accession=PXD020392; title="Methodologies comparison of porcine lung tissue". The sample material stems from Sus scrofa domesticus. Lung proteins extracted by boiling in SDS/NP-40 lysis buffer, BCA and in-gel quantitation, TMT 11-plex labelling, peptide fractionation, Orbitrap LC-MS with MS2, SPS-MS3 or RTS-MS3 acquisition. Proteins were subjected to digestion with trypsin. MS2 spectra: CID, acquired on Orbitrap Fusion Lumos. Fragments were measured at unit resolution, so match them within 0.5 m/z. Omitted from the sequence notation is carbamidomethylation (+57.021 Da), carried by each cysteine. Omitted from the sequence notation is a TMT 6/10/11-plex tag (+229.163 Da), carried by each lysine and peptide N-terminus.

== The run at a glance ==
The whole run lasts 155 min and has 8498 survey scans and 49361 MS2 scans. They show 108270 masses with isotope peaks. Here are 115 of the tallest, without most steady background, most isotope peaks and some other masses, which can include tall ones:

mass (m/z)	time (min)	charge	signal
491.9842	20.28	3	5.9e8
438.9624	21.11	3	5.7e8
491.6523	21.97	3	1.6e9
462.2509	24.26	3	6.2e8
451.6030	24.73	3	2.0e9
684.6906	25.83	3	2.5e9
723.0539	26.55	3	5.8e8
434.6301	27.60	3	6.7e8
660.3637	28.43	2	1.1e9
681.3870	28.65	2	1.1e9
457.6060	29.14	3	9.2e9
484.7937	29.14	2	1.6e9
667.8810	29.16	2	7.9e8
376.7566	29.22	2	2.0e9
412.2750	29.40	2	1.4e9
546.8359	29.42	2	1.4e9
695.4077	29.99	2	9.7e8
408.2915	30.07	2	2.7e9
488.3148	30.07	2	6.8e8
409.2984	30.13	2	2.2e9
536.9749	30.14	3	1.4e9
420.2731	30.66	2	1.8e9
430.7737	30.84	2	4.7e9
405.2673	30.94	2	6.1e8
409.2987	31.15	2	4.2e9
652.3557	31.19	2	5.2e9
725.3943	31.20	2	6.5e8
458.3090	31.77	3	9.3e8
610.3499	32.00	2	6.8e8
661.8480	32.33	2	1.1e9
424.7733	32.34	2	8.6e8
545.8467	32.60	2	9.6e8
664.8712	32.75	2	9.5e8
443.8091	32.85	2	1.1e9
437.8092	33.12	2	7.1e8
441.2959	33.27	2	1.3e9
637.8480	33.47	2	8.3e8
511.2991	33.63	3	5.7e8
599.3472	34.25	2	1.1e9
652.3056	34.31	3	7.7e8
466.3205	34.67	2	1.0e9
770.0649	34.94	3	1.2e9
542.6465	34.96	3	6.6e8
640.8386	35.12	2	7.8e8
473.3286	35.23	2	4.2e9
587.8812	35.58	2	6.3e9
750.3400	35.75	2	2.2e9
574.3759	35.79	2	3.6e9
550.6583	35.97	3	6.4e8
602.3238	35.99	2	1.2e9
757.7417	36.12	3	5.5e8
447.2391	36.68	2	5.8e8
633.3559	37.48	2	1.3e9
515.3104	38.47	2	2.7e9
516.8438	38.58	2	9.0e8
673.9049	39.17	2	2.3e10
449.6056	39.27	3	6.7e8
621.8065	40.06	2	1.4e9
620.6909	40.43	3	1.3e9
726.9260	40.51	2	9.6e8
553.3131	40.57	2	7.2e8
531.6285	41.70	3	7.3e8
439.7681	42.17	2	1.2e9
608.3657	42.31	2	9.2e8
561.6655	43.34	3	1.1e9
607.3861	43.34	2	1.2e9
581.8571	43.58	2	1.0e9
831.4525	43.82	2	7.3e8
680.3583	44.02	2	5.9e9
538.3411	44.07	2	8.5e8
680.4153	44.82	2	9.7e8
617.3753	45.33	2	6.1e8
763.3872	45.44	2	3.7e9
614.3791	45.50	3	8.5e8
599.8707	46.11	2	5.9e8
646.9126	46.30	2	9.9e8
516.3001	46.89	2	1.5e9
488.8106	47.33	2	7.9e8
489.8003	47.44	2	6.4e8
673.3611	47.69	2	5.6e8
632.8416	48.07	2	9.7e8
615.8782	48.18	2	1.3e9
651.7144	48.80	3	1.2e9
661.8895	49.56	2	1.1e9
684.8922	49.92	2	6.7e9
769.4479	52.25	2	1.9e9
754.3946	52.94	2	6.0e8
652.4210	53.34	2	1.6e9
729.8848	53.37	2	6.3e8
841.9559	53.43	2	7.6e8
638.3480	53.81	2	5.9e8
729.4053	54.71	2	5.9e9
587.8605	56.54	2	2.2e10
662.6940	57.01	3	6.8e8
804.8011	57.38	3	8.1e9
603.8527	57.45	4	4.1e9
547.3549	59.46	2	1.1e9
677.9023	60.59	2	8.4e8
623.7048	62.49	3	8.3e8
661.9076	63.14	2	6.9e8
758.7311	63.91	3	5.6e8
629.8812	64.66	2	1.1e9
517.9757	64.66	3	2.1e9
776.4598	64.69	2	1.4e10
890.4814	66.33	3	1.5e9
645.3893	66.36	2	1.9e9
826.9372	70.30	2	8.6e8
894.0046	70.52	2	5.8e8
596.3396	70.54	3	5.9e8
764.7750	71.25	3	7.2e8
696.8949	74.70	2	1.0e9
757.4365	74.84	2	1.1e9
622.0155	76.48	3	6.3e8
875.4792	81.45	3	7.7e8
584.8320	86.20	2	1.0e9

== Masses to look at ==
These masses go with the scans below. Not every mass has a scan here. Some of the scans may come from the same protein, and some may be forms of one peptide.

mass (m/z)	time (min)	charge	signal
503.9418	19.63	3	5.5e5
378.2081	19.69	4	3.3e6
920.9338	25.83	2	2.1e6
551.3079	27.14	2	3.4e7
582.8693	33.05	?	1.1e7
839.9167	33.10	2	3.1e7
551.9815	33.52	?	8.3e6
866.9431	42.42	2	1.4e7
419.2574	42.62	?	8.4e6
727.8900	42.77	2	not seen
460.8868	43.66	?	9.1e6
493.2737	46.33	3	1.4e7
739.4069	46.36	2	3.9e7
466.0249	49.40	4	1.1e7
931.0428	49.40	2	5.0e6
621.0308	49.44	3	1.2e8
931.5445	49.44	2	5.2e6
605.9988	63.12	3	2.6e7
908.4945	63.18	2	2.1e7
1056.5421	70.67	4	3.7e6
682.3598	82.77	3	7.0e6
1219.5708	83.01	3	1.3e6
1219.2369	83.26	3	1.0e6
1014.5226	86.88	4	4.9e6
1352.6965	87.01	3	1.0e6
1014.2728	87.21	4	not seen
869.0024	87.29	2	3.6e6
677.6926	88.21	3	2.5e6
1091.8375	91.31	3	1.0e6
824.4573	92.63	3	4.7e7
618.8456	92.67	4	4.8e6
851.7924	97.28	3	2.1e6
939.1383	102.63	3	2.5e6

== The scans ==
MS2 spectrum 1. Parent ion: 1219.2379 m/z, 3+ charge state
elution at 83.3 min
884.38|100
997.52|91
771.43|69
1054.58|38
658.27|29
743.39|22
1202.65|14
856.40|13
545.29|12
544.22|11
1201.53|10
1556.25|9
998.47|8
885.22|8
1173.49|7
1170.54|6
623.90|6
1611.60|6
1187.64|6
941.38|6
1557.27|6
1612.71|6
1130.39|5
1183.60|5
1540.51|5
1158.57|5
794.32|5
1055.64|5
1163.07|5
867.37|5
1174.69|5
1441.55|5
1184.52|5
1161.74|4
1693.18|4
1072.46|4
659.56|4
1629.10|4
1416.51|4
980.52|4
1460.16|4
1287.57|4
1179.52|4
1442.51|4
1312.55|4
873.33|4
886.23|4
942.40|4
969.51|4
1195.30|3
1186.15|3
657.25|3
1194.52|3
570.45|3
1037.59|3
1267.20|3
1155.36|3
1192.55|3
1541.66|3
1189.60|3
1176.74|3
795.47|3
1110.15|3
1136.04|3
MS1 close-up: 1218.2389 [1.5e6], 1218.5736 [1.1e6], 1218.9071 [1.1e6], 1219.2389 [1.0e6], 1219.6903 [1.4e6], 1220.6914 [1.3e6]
Annotation: y6 (657.25), y7 (794.32), y8 (941.38), y9 (1054.58), y10 (1183.60), y11 (1312.55), y12 (1441.55), y14 (1611.60), y15++ (856.40), y27++ (1556.25), b3 (545.29), b5 (771.43), b8 (1158.57), b9 (1287.57), b10 (1416.51), a5 (743.39), y7 isotope (795.47), y8 isotope (942.40), y9 isotope (1055.64), y10 isotope (1184.52), y12 isotope (1442.51)
Proposed peptides:
1. TTIPEEEEEEEEAAEVAVEEELFHQQ[+0.9840]GAPR (0.55)
2. TTIPEEEEEEEEAAEVAVEEELFHQ[+0.9840]QGAPR (0.45)
From: Lamin-B1 (LMNB1, A0A4X1UHX7)

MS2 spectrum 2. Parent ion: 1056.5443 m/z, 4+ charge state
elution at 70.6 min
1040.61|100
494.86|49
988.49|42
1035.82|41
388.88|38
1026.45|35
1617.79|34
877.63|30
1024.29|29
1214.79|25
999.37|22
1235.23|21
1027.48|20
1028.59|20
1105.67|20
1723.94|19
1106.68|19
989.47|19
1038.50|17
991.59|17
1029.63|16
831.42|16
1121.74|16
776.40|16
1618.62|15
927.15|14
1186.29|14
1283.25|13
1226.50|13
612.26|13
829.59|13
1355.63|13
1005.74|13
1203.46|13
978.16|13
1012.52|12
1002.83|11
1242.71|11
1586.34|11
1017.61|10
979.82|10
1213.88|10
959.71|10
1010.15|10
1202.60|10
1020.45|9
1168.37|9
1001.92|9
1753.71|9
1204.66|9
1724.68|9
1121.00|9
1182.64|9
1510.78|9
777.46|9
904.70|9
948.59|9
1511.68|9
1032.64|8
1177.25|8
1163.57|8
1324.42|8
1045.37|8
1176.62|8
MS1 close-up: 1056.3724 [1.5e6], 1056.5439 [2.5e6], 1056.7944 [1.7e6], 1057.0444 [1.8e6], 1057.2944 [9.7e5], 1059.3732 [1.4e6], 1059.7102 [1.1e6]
Annotation: no ion series assigned
Proposed peptides: none found

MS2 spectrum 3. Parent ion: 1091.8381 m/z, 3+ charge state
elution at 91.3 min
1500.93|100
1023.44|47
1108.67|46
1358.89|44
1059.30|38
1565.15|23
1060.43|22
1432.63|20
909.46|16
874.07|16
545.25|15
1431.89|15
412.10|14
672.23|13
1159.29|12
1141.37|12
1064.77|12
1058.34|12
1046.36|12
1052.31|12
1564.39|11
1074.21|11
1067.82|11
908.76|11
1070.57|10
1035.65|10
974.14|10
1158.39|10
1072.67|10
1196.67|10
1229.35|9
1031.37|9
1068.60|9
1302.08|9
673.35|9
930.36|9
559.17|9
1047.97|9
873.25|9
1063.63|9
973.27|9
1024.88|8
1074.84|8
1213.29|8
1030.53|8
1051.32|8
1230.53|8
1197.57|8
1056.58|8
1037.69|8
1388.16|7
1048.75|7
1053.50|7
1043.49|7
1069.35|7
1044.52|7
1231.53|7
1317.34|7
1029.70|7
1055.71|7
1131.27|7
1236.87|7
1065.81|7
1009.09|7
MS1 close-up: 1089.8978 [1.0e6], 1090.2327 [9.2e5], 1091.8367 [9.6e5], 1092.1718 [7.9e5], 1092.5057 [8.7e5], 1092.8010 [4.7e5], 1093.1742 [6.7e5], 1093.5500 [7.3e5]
Annotation: y3 (412.10), y4 (559.17), y5 (672.23), y7 (930.36), y8 (1059.30), y10 (1229.35), b3 (545.25), b13++ (873.25), b14++ (908.76), b15++ (973.27), b16++ (1023.44), b20++ (1236.87), b21++ (1302.08), b23++ (1431.89), b25++ (1564.39), y18++ or b17++ (1058.34), y9-NH3 or b8-NH3 (1141.37), y9 or b8 (1158.39), y8 isotope (1060.43), y10 isotope (1230.53)
Proposed peptides:
1. TTIPEEEEEEEEAAEVAVEEELFHQQ (0.90)
From: Lamin-B1 (LMNB1, A0A4X1UHX7)

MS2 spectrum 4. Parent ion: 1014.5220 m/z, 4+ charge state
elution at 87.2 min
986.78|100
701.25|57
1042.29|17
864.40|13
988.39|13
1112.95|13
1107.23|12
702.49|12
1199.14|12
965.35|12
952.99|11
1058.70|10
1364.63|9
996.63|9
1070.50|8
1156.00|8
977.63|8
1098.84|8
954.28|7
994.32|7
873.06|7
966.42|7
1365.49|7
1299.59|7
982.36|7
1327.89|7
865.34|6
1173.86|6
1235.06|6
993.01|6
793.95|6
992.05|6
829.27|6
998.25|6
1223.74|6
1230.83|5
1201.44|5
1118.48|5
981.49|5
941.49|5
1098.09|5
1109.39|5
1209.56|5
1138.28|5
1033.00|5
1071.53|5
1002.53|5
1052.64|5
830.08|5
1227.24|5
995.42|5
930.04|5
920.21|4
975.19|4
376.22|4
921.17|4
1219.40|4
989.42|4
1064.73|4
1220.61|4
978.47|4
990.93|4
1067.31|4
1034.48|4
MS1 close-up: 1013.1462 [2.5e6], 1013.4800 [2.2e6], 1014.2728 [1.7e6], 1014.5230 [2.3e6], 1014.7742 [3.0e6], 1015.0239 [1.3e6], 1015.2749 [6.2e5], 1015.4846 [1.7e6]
Annotation: y1 (376.22), y4 (701.25), y5 (864.40), y6 (965.35), y16++ (1042.29), y18++ (1156.00), y19++ (1199.14), b6 (941.49), b7 (1070.50), b9 (1299.59), b16++ (986.78), y5 isotope (865.34), y6 isotope (966.42), b7 isotope (1071.53)
Proposed peptides:
1. AWVNQLETQTGEASNLPYDVTTEQALTYPEVK picked at isotope +1 (0.90)
From: IQ motif containing GTPase activating protein 2 (IQGAP2, A0A8D2A983)

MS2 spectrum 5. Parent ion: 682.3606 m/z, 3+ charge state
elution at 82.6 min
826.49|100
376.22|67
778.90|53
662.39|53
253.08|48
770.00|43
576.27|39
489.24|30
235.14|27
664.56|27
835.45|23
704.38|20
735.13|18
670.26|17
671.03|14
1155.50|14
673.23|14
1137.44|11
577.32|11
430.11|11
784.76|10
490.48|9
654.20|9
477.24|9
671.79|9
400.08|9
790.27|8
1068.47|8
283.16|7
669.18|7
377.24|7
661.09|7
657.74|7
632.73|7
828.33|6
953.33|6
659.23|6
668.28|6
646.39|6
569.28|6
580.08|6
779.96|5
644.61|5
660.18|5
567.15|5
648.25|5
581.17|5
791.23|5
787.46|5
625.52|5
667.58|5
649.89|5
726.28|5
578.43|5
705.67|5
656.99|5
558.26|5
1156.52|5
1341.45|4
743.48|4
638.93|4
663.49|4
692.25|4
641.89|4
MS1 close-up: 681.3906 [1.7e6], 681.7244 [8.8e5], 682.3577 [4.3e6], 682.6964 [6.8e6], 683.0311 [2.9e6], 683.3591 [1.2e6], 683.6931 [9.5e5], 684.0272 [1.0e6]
Annotation: y1 (376.22), y3 (576.27), y4 (704.38), b5 (790.27), b6 (953.33), b6++ (477.24), b7 (1068.47), b8 (1155.50), b9 (1341.45), b10++ (735.13), b11++ (778.90), b12++ (835.45), y3-H2O (558.26), b4-H2O (659.23), b8-H2O (1137.44), b8-H2O++ (569.28), b9-H2O++ (662.39), b10-H2O++ (726.28), b11-H2O++ (770.00), b12-H2O++ (826.49), y2 or y6++ (489.24), y1 isotope (377.24), y3 isotope (577.32), b5 isotope (791.23), b8 isotope (1156.52)
Proposed peptides:
1. NFADIYDSWQSIK (0.99)
From: Alpha-galactosidase (GLA, A0A8D0TXA7)

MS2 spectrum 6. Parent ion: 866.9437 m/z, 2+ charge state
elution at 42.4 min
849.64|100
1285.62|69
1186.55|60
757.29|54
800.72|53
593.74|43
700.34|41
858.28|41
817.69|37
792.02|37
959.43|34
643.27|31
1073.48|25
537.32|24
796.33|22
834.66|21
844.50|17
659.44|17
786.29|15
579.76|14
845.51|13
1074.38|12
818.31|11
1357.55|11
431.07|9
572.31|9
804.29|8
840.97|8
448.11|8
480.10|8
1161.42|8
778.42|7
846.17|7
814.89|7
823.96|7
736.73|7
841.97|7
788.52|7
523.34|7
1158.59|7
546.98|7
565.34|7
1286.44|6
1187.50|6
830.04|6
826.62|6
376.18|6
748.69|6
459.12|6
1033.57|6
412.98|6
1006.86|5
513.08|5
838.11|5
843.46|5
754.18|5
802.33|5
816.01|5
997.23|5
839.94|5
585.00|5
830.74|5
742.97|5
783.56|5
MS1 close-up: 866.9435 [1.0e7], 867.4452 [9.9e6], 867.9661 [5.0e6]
Annotation: y4 (448.11), y9 (1074.38), y10 (1161.42), b3 (459.12), b4 (572.31), b5 (659.44), b6 (796.33), b7 (959.43), b8 (1073.48), b8++ (537.32), b9 (1186.55), b9++ (593.74), b10 (1285.62), b11++ (700.34), y12-H2O (1357.55), b6-H2O (778.42), a9 (1158.59), y4-NH3 or a3 (431.07), b10++ or y6-NH3 (643.27), b12++ or y7-NH3 (757.29), precursor-H2O++ (858.28), b9 isotope (1187.50), b10 isotope (1286.44)
Proposed peptides:
1. GATLSHYNIVNNSN (0.99)
From: Medium-chain acyl-CoA ligase ACSF2, mitochondrial (ACSF2, A0A8D1GYE4)

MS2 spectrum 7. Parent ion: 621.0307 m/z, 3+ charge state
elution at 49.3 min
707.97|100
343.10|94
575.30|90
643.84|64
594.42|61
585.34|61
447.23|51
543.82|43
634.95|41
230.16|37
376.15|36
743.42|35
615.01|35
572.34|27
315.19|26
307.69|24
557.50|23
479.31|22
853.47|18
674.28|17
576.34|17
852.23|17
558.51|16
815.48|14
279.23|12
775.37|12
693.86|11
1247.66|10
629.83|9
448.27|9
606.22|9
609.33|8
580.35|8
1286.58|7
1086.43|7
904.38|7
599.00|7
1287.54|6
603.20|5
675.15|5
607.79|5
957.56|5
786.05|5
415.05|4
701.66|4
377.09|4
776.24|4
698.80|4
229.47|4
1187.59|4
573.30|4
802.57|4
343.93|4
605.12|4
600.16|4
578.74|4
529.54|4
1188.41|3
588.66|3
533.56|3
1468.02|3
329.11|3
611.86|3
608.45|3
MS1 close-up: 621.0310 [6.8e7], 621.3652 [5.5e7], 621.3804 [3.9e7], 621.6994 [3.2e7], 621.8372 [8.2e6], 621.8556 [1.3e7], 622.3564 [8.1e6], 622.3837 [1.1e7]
Annotation: y1 (376.15), y2 (447.23), y3 (575.30), y4 (674.28), y5 (775.37), y6 (904.38), y9 (1247.66), b3++ (307.69), b6 (957.56), b6++ (479.31), b7 (1086.43), b7++ (543.82), b8 (1187.59), b8++ (594.42), b9 (1286.58), b9++ (643.84), b10++ (707.97), b11++ (743.42), b8-H2O++ (585.34), b9-H2O++ (634.95), b10-H2O++ (698.80), precursor-H2O+++ (615.01), y1 isotope (377.09), y2 isotope (448.27), y3 isotope (576.34), y4 isotope (675.15), y5 isotope (776.24), b8 isotope (1188.41), b9 isotope (1287.54)
Proposed peptides:
1. RLDTLEETVQAK (0.99)
From: Coronin (A0A4X1U2N8)

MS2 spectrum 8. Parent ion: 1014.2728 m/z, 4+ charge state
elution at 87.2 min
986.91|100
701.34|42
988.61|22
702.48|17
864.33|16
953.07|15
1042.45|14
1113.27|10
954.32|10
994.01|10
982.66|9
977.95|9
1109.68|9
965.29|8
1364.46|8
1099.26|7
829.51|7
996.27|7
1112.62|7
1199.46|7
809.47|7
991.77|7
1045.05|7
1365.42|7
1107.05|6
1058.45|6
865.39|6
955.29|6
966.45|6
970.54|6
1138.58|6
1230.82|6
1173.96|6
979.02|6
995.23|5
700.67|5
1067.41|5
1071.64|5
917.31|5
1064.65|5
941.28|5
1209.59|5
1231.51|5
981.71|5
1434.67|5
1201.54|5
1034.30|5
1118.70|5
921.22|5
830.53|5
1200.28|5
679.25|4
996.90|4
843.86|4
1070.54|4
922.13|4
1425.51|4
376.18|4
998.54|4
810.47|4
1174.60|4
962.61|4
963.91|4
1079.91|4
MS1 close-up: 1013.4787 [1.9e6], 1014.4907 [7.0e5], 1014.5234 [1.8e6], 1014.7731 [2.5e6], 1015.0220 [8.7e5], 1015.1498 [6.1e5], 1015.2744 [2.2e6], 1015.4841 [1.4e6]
Annotation: y1 (376.18), y4 (701.34), y5 (864.33), y6 (965.29), y15++ (994.01), b6 (941.28), b7 (1070.54), b16++ (986.91), b19++ (1173.96), b16-H2O++ or b16-NH3++ (977.95), y16++ or a7 (1042.45), y4 isotope (702.48), y5 isotope (865.39), y6 isotope (966.45)
Proposed peptides:
1. AWVNQLETQTGEASNLPYDVTTEQALTYPEVK (0.90)
From: IQ motif containing GTPase activating protein 2 (IQGAP2, A0A8D2A983)

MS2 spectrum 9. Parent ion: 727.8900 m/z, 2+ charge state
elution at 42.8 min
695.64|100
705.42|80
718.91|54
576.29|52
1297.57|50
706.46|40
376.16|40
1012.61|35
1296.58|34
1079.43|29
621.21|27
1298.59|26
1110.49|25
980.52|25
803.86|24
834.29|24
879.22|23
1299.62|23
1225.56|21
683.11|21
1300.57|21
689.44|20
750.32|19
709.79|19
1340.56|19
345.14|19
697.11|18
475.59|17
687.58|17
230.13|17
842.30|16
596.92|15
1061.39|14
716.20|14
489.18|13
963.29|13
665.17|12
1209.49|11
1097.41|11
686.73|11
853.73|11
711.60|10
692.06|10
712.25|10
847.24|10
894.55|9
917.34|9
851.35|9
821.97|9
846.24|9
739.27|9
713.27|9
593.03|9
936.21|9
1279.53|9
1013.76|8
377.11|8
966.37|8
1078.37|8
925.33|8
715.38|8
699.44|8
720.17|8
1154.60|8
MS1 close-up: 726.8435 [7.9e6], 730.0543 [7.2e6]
Annotation: y1 (376.16), y3 (576.29), y4 (705.42), y5 (834.29), y7 (1110.49), b1 (345.14), b3 (621.21), b4 (750.32), b5 (879.22), b7 (1079.43), b7-H2O (1061.39), a5 (851.35), y6 or b6-NH3 (963.29), precursor-H2O++ (718.91), y1 isotope (377.11), y4 isotope (706.46)
Proposed peptides:
1. DFEEETVK (0.99)
From: La ribonucleoprotein 1, translational regulator (A0A8D1LMX5)

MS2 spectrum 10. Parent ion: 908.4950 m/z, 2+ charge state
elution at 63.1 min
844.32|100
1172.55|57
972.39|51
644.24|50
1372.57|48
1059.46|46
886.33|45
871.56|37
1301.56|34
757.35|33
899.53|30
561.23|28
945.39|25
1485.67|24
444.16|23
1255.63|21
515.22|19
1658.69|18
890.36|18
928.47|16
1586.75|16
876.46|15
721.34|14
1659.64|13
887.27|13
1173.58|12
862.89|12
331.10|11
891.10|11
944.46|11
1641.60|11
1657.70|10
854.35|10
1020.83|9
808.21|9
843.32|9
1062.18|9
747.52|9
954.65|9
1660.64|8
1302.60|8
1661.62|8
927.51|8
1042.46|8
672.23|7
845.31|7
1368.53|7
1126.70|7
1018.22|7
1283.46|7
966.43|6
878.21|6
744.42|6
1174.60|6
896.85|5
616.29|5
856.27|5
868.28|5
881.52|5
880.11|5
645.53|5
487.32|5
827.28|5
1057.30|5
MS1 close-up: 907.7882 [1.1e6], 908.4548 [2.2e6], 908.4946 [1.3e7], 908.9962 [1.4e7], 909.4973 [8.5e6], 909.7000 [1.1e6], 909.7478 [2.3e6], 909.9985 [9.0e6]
Annotation: y4 (561.23), y7 (844.32), y8 (945.39), y9 (1059.46), y10 (1172.55), y11 (1301.56), y12 (1372.57), y13 (1485.67), b1 (331.10), b2 (444.16), b3 (515.22), b4 (644.24), b5 (757.35), b6 (871.56), b7 (972.39), b9 (1126.70), b10 (1255.63), b11 (1368.53), y5-H2O (672.23), y7-NH3 (827.28), y8-H2O (927.51), y9-NH3 (1042.46), y11-H2O (1283.46), b6-NH3 (854.35), a3 (487.32), a4 (616.29), a7 (944.46), precursor-H2O++ (899.53), y7 isotope (845.31), y10 isotope (1173.58), y11 isotope (1302.60)
Proposed peptides:
1. TLAELNTPGELCIR (0.99)
From: Medium-chain acyl-CoA ligase ACSF2, mitochondrial (ACSF2, A0A8D1GYE4)

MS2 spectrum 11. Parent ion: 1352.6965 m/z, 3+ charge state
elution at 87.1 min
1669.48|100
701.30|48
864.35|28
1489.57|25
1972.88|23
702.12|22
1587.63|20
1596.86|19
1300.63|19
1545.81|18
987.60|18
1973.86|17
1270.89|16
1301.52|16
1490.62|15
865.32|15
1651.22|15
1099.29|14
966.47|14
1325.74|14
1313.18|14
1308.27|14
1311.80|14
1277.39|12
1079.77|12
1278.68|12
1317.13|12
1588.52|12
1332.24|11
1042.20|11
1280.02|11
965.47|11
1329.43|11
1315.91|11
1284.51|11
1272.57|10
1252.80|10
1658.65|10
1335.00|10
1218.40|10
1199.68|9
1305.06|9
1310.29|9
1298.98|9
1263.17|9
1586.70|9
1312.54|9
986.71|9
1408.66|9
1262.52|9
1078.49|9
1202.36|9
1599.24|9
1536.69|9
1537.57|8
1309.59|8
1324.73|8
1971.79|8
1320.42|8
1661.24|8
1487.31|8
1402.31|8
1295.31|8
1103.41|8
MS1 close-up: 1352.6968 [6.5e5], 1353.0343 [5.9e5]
Annotation: y4 (701.30), y5 (864.35), y6 (965.47), y7 (1078.49), y16++ (1042.20), y21++ (1298.98), b12 (1586.70), b16 (1971.79), b16++ (986.71), b22++ (1324.73), y4 isotope (702.12), y5 isotope (865.32)
Proposed peptides:
1. AWVNQLETQTGEASNLPYDVTTEQALTYPEVK picked at isotope +2 (0.80)
2. AWVN[+0.9840]QLETQTGEASNLPYDVTTEQALTYPEVK picked at isotope +1 (0.05)
From: IQ motif containing GTPase activating protein 2 (IQGAP2, A0A8D2A983)

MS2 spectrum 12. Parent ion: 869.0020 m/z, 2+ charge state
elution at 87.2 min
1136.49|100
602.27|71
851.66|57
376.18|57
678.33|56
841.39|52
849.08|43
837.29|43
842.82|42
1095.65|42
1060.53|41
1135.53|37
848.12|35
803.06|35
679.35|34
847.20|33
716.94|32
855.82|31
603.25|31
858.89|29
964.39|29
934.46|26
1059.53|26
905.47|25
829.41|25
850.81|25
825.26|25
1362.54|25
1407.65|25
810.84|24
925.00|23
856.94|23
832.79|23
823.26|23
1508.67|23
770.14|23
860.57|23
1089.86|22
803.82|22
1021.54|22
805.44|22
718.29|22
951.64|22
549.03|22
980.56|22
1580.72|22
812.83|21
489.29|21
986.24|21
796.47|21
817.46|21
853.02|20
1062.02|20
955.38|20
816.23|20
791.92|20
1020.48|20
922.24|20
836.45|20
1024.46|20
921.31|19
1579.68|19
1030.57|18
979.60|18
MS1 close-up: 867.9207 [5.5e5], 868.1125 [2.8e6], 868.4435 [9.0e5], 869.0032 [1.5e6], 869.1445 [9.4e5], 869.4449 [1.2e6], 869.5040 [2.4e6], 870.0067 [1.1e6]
Annotation: y1 (376.18), y2 (489.29), y3 (602.27), y7 (1059.53), b4 (678.33), b6 (921.31), b7 (1020.48), b8 (1135.53), y3 isotope (603.25)
Proposed peptides:
1. TFAEWGVDLLK (0.99)
From: Alpha-galactosidase (GLA, A0A8D0TXA7)

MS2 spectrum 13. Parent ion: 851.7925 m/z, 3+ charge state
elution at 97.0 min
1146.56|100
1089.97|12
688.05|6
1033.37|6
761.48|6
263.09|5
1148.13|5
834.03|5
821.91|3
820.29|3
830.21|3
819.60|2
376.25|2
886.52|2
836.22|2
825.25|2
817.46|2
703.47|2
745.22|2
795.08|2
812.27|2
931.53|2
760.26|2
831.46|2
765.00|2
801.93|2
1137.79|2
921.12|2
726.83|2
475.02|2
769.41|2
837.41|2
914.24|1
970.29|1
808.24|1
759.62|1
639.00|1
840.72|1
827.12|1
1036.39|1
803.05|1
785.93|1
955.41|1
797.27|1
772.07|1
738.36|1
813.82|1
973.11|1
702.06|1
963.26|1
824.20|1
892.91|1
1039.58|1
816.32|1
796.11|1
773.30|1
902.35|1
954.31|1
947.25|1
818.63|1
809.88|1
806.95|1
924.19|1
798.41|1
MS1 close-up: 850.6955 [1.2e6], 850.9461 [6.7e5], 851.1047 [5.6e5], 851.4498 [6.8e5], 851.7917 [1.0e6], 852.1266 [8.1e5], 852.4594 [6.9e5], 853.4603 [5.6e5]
Annotation: y2 (263.09), y3 (376.25), y8 (819.60), b10++ (703.47), b17++ (1033.37), b18++ (1089.97), b19++ (1146.56)
Proposed peptides:
1. HLEEPLSLQELDTSSGVLLPF (0.99)
From: Coronin (A0A4X1U2N8)

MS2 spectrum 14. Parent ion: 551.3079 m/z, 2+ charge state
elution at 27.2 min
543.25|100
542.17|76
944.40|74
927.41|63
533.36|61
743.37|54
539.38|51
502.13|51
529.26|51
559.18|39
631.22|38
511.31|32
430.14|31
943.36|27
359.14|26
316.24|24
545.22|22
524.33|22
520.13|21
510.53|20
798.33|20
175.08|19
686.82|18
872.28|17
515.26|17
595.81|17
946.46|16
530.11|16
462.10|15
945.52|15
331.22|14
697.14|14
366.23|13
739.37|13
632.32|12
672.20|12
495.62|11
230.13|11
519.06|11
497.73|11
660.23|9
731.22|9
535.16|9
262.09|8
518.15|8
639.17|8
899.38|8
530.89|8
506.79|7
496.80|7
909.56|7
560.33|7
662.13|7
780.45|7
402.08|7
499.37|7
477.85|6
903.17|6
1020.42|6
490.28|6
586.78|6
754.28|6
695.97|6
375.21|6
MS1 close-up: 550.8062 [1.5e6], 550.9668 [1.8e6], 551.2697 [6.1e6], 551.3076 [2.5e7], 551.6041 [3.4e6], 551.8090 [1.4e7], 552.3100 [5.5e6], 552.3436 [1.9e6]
Annotation: y1 (175.08), y4 (462.10), y5 (559.18), y6 (672.20), y7 (743.37), b1 (359.14), b2 (430.14), b3 (543.25), b6 (798.33), b7 (927.41), b6-H2O (780.45), a1 (331.22), a2 (402.08), a3 (515.26), a7 (899.38), precursor-H2O++ (542.17), y5 isotope (560.33)
Proposed peptides:
1. EALPGTER (0.99)
From: Chitinase-3-like protein 1 (A0A8D1KL36)

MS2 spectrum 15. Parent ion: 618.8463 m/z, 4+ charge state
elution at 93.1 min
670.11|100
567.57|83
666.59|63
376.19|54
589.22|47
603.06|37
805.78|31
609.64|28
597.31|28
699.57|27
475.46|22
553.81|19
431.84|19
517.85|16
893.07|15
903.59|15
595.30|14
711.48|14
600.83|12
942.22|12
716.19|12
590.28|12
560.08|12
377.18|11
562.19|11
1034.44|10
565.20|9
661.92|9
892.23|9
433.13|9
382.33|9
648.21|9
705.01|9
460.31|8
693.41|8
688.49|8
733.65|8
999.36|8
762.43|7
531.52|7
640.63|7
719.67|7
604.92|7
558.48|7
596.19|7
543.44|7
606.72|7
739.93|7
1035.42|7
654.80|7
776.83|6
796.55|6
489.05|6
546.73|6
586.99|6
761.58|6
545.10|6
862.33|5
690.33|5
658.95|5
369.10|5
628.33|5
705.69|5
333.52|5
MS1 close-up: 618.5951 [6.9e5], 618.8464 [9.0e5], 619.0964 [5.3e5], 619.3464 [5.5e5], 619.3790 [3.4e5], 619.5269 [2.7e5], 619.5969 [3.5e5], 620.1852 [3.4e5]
Annotation: y1 (376.19), y3 (589.22), y4 (688.49), y9++ (670.11), y10++ (719.67), y12++ (805.78), y14++ (903.59), b3 (565.20), b4 (666.59), b8 (1034.44), b9++ (567.57), b15++ (942.22), y2 or y6++ (475.46), y1 isotope (377.18), y3 isotope (590.28), b8 isotope (1035.42)
Proposed peptides:
1. TSFTPVGDVFELNFVNVK picked at isotope +1 (0.99)
From: Dolichyl-diphosphooligosaccharide--protein glycosyltransferase subunit 2 (RPN2, Q9GL01)

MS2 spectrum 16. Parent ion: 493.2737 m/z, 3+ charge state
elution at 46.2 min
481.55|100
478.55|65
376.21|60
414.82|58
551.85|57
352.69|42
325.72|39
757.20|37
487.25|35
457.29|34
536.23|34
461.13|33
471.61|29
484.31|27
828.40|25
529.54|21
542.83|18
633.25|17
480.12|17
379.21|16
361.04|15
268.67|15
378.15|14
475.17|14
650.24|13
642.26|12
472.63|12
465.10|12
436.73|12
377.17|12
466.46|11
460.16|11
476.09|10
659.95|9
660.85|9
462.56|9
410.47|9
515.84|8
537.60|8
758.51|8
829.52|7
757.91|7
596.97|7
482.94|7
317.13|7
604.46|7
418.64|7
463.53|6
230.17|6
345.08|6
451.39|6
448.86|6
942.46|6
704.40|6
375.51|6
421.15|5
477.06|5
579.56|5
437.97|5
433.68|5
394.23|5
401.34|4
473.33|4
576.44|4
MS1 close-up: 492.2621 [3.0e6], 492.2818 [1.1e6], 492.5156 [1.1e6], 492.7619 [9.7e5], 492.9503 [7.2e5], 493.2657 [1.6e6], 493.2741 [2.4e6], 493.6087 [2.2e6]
Annotation: y1 (376.21), y2 (536.23), y2++ (268.67), y3 (650.24), y3++ (325.72), y4++ (361.04), y5++ (418.64), y6++ (475.17), b4 (642.26), b5++ (379.21), b6 (828.40), b6++ (414.82), b7 (942.46), b7++ (471.61), b8++ (551.85), y3-NH3 (633.25), b8-H2O++ (542.83), precursor-H2O+++ (487.25), y1 isotope (377.17), b6 isotope (829.52)
Proposed peptides:
1. ALDLDANCK (0.99)
From: Stress-induced-phosphoprotein 1 (STIP1, A0A0B8RZ32)

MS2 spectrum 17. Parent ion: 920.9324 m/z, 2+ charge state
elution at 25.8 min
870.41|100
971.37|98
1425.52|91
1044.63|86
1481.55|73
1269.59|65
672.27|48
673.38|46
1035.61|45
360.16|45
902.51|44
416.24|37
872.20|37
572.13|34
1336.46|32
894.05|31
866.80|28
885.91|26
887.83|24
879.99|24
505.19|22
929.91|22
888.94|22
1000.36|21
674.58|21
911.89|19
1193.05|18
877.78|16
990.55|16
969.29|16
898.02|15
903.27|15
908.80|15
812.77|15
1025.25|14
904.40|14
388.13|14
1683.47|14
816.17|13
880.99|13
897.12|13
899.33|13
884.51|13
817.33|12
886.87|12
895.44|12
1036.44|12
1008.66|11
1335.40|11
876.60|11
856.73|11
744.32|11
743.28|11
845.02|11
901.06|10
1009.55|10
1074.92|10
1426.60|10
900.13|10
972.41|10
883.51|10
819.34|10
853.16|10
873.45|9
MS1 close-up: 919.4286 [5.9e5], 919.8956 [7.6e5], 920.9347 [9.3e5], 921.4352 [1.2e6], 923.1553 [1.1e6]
Annotation: y4 (360.16), y6 (572.13), y10 (872.20), y11 (971.37), y16 (1425.52), b2 (416.24), b7 (870.41), b8 (969.29), b12 (1269.59), b14 (1481.55), b7-NH3 (853.16), a2 (388.13), precursor-H2O++ (911.89), y11 isotope (972.41), y16 isotope (1426.60)
Proposed peptides:
1. GEPGANDVGGGEPDGGAR (0.90)
From: La ribonucleoprotein 1, translational regulator (A0A8D1LMX5)

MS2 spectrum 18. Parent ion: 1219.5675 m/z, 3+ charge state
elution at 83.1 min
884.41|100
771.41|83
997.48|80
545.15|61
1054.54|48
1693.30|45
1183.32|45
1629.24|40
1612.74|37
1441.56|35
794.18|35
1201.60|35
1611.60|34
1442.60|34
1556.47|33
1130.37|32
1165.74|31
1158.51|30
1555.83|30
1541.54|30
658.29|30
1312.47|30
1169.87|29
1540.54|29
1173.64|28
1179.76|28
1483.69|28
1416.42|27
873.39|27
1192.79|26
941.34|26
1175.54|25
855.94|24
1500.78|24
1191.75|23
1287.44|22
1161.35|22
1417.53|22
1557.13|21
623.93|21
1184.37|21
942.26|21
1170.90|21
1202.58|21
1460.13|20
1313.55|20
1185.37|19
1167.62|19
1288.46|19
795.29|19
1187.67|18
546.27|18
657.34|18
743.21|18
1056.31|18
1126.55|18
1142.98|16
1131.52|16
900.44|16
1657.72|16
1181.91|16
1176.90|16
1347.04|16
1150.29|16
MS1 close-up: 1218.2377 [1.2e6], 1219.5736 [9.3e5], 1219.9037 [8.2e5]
Annotation: y6 (657.34), y7 (794.18), y8 (941.34), y9 (1054.54), y10 (1183.32), y11 (1312.47), y12 (1441.56), y13 (1540.54), y14 (1611.60), y15++ (855.94), y19++ (1056.31), y27++ (1556.47), y28++ (1612.74), b3 (545.15), b5 (771.41), b6 (900.44), b8 (1158.51), b9 (1287.44), b10 (1416.42), b3 isotope (546.27), y7 isotope (795.29), y10 isotope (1184.37), b9 isotope (1288.46), y11 isotope (1313.55), b10 isotope (1417.53), y12 isotope (1442.60), y13 isotope (1541.54)
Proposed peptides:
1. TTIPEEEEEEEEAAEVAVEEELFHQQ[+0.9840]GAPR picked at isotope +1 (0.15)
2. TTIPEEEEEEEEAAEVAVEEELFHQ[+0.9840]QGAPR picked at isotope +1 (0.10)
From: Lamin-B1 (LMNB1, A0A4X1UHX7), if the peptide is right

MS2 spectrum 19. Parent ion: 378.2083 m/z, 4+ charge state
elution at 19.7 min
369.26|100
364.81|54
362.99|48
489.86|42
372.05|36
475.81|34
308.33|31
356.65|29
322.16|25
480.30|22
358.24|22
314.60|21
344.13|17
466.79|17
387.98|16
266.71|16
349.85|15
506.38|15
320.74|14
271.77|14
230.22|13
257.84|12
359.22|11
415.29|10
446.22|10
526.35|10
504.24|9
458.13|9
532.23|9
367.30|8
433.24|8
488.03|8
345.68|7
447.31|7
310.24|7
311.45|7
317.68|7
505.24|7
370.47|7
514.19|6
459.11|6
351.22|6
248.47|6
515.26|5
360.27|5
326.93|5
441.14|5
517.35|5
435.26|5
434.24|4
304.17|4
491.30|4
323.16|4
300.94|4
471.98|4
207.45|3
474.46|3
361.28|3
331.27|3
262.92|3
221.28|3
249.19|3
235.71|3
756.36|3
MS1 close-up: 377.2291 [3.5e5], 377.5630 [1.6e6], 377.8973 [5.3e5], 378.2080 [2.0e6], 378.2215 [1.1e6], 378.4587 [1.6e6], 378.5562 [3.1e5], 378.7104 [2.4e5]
Annotation: y2 (322.16), y3 (435.26), y4 (532.23), y4++ (266.71), y5++ (310.24), y6 (756.36), y8++ (475.81), y9++ (526.35), b1 (358.24), b7++ (489.86), b6++ or b10+++ (446.22)
Proposed peptides:
1. QTTGHHSPLFR (0.99)
From: Chitinase-3-like protein 1 (A0A8D1KL36)

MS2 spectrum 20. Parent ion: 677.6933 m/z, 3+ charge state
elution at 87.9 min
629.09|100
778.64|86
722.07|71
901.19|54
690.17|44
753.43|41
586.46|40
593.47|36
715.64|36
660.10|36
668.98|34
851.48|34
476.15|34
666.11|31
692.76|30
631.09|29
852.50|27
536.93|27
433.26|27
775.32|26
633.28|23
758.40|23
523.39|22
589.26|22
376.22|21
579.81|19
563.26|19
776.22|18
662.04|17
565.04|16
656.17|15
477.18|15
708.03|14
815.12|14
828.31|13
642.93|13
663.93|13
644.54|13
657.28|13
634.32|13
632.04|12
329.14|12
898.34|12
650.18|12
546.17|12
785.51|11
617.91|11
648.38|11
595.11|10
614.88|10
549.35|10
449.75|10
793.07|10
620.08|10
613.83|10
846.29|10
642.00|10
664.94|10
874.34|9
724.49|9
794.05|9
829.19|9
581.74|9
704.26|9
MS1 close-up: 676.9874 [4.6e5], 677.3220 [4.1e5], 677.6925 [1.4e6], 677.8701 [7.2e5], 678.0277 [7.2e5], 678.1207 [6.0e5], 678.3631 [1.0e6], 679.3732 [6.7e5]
Annotation: y3 (329.14), y4 (476.15), y5 (589.26), y6 (775.32), y7 (846.29), b8++ (536.93), b9++ (593.47), b10++ (629.09), b11++ (722.07), b12++ (778.64)
Proposed peptides:
1. THGFDGLDLAWIFPGR (0.90)
From: Chitinase-3-like protein 1 (A0A8D1KL36)

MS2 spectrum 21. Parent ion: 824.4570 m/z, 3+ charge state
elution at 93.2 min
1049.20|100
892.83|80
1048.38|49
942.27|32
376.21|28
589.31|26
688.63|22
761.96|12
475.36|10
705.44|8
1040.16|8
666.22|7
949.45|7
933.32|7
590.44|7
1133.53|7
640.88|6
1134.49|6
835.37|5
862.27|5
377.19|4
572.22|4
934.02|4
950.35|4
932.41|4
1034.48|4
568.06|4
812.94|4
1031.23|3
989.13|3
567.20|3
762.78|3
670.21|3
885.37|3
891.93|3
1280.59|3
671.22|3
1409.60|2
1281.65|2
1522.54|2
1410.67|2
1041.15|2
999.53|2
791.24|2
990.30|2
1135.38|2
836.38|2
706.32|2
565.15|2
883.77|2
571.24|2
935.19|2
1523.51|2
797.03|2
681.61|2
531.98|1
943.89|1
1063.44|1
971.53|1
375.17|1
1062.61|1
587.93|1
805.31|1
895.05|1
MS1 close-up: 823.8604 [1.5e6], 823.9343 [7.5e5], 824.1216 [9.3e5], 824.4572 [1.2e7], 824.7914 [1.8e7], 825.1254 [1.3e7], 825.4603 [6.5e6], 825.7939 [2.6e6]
Annotation: y1 (376.21), y2 (475.36), y3 (589.31), y4 (688.63), y5 (835.37), y6 (949.45), b4 (666.22), b6 (862.27), b8 (1034.48), b9 (1133.53), b9++ (567.20), b10 (1280.59), b10++ (640.88), b11 (1409.60), b11++ (705.44), b12 (1522.54), b12++ (761.96), b14++ (892.83), b15++ (942.27), b17++ (1048.38), y3-NH3 (572.22), y6-NH3 (932.41), y1 isotope (377.19), y3 isotope (590.44), y5 isotope (836.38), y6 isotope (950.35), b9 isotope (1134.49), b10 isotope (1281.65), b11 isotope (1410.67), b12 isotope (1523.51)
Proposed peptides:
1. TSFTPVGDVFELNFVNVK (0.99)
From: Dolichyl-diphosphooligosaccharide--protein glycosyltransferase subunit 2 (RPN2, Q9GL01)

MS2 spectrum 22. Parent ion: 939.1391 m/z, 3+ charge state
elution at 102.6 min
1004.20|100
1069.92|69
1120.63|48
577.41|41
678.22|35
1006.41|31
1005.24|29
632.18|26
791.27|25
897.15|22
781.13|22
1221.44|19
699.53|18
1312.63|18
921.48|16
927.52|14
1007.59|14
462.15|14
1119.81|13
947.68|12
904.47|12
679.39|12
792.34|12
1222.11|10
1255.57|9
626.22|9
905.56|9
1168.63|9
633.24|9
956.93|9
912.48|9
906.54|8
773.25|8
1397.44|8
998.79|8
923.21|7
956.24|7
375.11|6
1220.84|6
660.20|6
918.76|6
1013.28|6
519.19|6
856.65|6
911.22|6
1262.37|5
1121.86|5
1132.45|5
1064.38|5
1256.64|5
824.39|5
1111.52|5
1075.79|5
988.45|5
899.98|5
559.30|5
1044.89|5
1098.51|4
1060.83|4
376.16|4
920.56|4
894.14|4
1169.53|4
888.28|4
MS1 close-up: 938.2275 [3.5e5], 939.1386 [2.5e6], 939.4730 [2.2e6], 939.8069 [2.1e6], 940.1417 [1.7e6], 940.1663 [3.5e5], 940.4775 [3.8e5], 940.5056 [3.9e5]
Annotation: y3 (375.11), y4 (462.15), y5 (577.41), y6 (678.22), y7 (791.27), y8 (904.47), y11 (1255.57), b3 (519.19), b4 (632.18), b7 (1006.41), b10 (1397.44), b10++ (699.53), b11++ (781.13), b12++ (824.39), b14++ (956.93), b16++ (1069.92), b17++ (1119.81), b19++ (1221.44), y5-H2O (559.30), y6-H2O (660.20), y7-H2O (773.25), b15-H2O++ (1004.20), y10 or b18-H2O++ (1168.63), b4 isotope (633.24), y6 isotope (679.39), y7 isotope (792.34), b7 isotope (1007.59), y11 isotope (1256.64)
Proposed peptides:
1. SSDIPYNPFFYSYTLLTDSSIR (0.99)
From: Xaa-Pro aminopeptidase 2 (XPNPEP2, Q95333)

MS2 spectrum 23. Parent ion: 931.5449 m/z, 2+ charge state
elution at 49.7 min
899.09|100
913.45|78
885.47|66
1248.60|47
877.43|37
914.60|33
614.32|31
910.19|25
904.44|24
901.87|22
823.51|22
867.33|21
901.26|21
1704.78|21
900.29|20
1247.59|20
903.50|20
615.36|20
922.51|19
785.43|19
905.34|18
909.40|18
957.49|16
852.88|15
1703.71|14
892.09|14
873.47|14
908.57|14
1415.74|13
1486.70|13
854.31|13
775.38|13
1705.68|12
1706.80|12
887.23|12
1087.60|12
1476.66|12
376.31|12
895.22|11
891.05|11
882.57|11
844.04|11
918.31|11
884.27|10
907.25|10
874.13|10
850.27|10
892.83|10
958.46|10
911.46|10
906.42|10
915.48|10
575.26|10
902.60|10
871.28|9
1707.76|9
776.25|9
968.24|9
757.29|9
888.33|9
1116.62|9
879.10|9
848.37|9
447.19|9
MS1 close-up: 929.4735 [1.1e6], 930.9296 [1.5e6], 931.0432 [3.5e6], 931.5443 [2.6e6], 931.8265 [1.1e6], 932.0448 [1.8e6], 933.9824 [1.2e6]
Annotation: y1 (376.31), y2 (447.19), y3 (575.26), y5 (775.38), y6 (904.44), y9 (1247.59), b3 (614.32), b6 (957.49), b6 isotope (958.46)
Proposed peptides:
1. RLDTLEETVQAK picked at isotope +1 (0.70)
From: Coronin (A0A4X1U2N8), if the peptide is right

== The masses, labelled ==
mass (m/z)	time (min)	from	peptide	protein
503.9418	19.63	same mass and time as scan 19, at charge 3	QTTGHHSPLFR	Chitinase-3-like protein 1 (A0A8D1KL36)
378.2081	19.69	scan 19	QTTGHHSPLFR	Chitinase-3-like protein 1 (A0A8D1KL36)
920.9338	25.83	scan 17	GEPGANDVGGGEPDGGAR	La ribonucleoprotein 1, translational regulator (A0A8D1LMX5)
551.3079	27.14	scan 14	EALPGTER	Chitinase-3-like protein 1 (A0A8D1KL36)
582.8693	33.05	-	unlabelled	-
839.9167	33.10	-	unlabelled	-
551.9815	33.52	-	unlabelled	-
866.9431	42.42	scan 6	GATLSHYNIVNNSN	ACSF2
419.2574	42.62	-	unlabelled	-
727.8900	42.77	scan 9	DFEEETVK	La ribonucleoprotein 1, translational regulator (A0A8D1LMX5)
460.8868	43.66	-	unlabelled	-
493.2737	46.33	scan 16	ALDLDANCK	STIP1
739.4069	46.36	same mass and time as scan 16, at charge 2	ALDLDANCK	STIP1
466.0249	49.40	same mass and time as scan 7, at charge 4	RLDTLEETVQAK	Coronin (A0A4X1U2N8)
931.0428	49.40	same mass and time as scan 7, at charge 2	RLDTLEETVQAK	Coronin (A0A4X1U2N8)
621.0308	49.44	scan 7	RLDTLEETVQAK	Coronin (A0A4X1U2N8)
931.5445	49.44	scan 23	RLDTLEETVQAK picked at isotope +1 (uncertain)	Coronin (A0A4X1U2N8), if the peptide is right
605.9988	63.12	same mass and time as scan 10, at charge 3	TLAELNTPGELCIR	ACSF2
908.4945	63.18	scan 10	TLAELNTPGELCIR	ACSF2
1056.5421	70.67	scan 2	unlabelled	-
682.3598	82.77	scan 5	NFADIYDSWQSIK	GLA
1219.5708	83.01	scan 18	TTIPEEEEEEEEAAEVAVEEELFHQQ[+0.9840]GAPR picked at isotope +1 (only a guess)	LMNB1, if the peptide is right
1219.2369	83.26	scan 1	TTIPEEEEEEEEAAEVAVEEELFHQQ[+0.9840]GAPR (site uncertain)	LMNB1
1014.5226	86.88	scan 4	AWVNQLETQTGEASNLPYDVTTEQALTYPEVK picked at isotope +1	IQGAP2
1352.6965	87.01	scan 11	AWVNQLETQTGEASNLPYDVTTEQALTYPEVK picked at isotope +2 (uncertain)	IQGAP2
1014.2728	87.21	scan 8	AWVNQLETQTGEASNLPYDVTTEQALTYPEVK	IQGAP2
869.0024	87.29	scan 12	TFAEWGVDLLK	GLA
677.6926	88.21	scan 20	THGFDGLDLAWIFPGR	Chitinase-3-like protein 1 (A0A8D1KL36)
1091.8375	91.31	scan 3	TTIPEEEEEEEEAAEVAVEEELFHQQ	LMNB1
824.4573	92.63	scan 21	TSFTPVGDVFELNFVNVK	RPN2
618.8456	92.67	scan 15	TSFTPVGDVFELNFVNVK picked at isotope +1	RPN2
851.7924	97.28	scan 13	HLEEPLSLQELDTSSGVLLPF	Coronin (A0A4X1U2N8)
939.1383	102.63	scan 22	SSDIPYNPFFYSYTLLTDSSIR	XPNPEP2

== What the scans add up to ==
- Scans 1 and 3: 2 peptides of Lamin-B1 (LMNB1, A0A4X1UHX7). These scans cover residues 548-577 of its 586 residues. Scan 18 may belong here too.
- Scans 5 and 12: 2 peptides of Alpha-galactosidase (GLA, A0A8D0TXA7). These scans cover residues 162-172 and 232-244 of its 433 residues.
- Scans 6 and 10: 2 peptides of Medium-chain acyl-CoA ligase ACSF2, mitochondrial (ACSF2, A0A8D1GYE4). These scans cover residues 398-411 and 577-590 of its 741 residues.
- Scans 7 and 13: 2 peptides of Coronin (A0A4X1U2N8). These scans cover residues 304-324 and 500-511 of its 511 residues. Scan 23 may belong here too.
- Scans 9 and 17: 2 peptides of La ribonucleoprotein 1, translational regulator (A0A8D1LMX5). These scans cover residues 39-56 and 979-986 of its 1102 residues.
- Scans 14, 19 and 20: 3 peptides of Chitinase-3-like protein 1 (A0A8D1KL36). These scans cover residues 219-234, 254-261 and 304-314 of its 473 residues.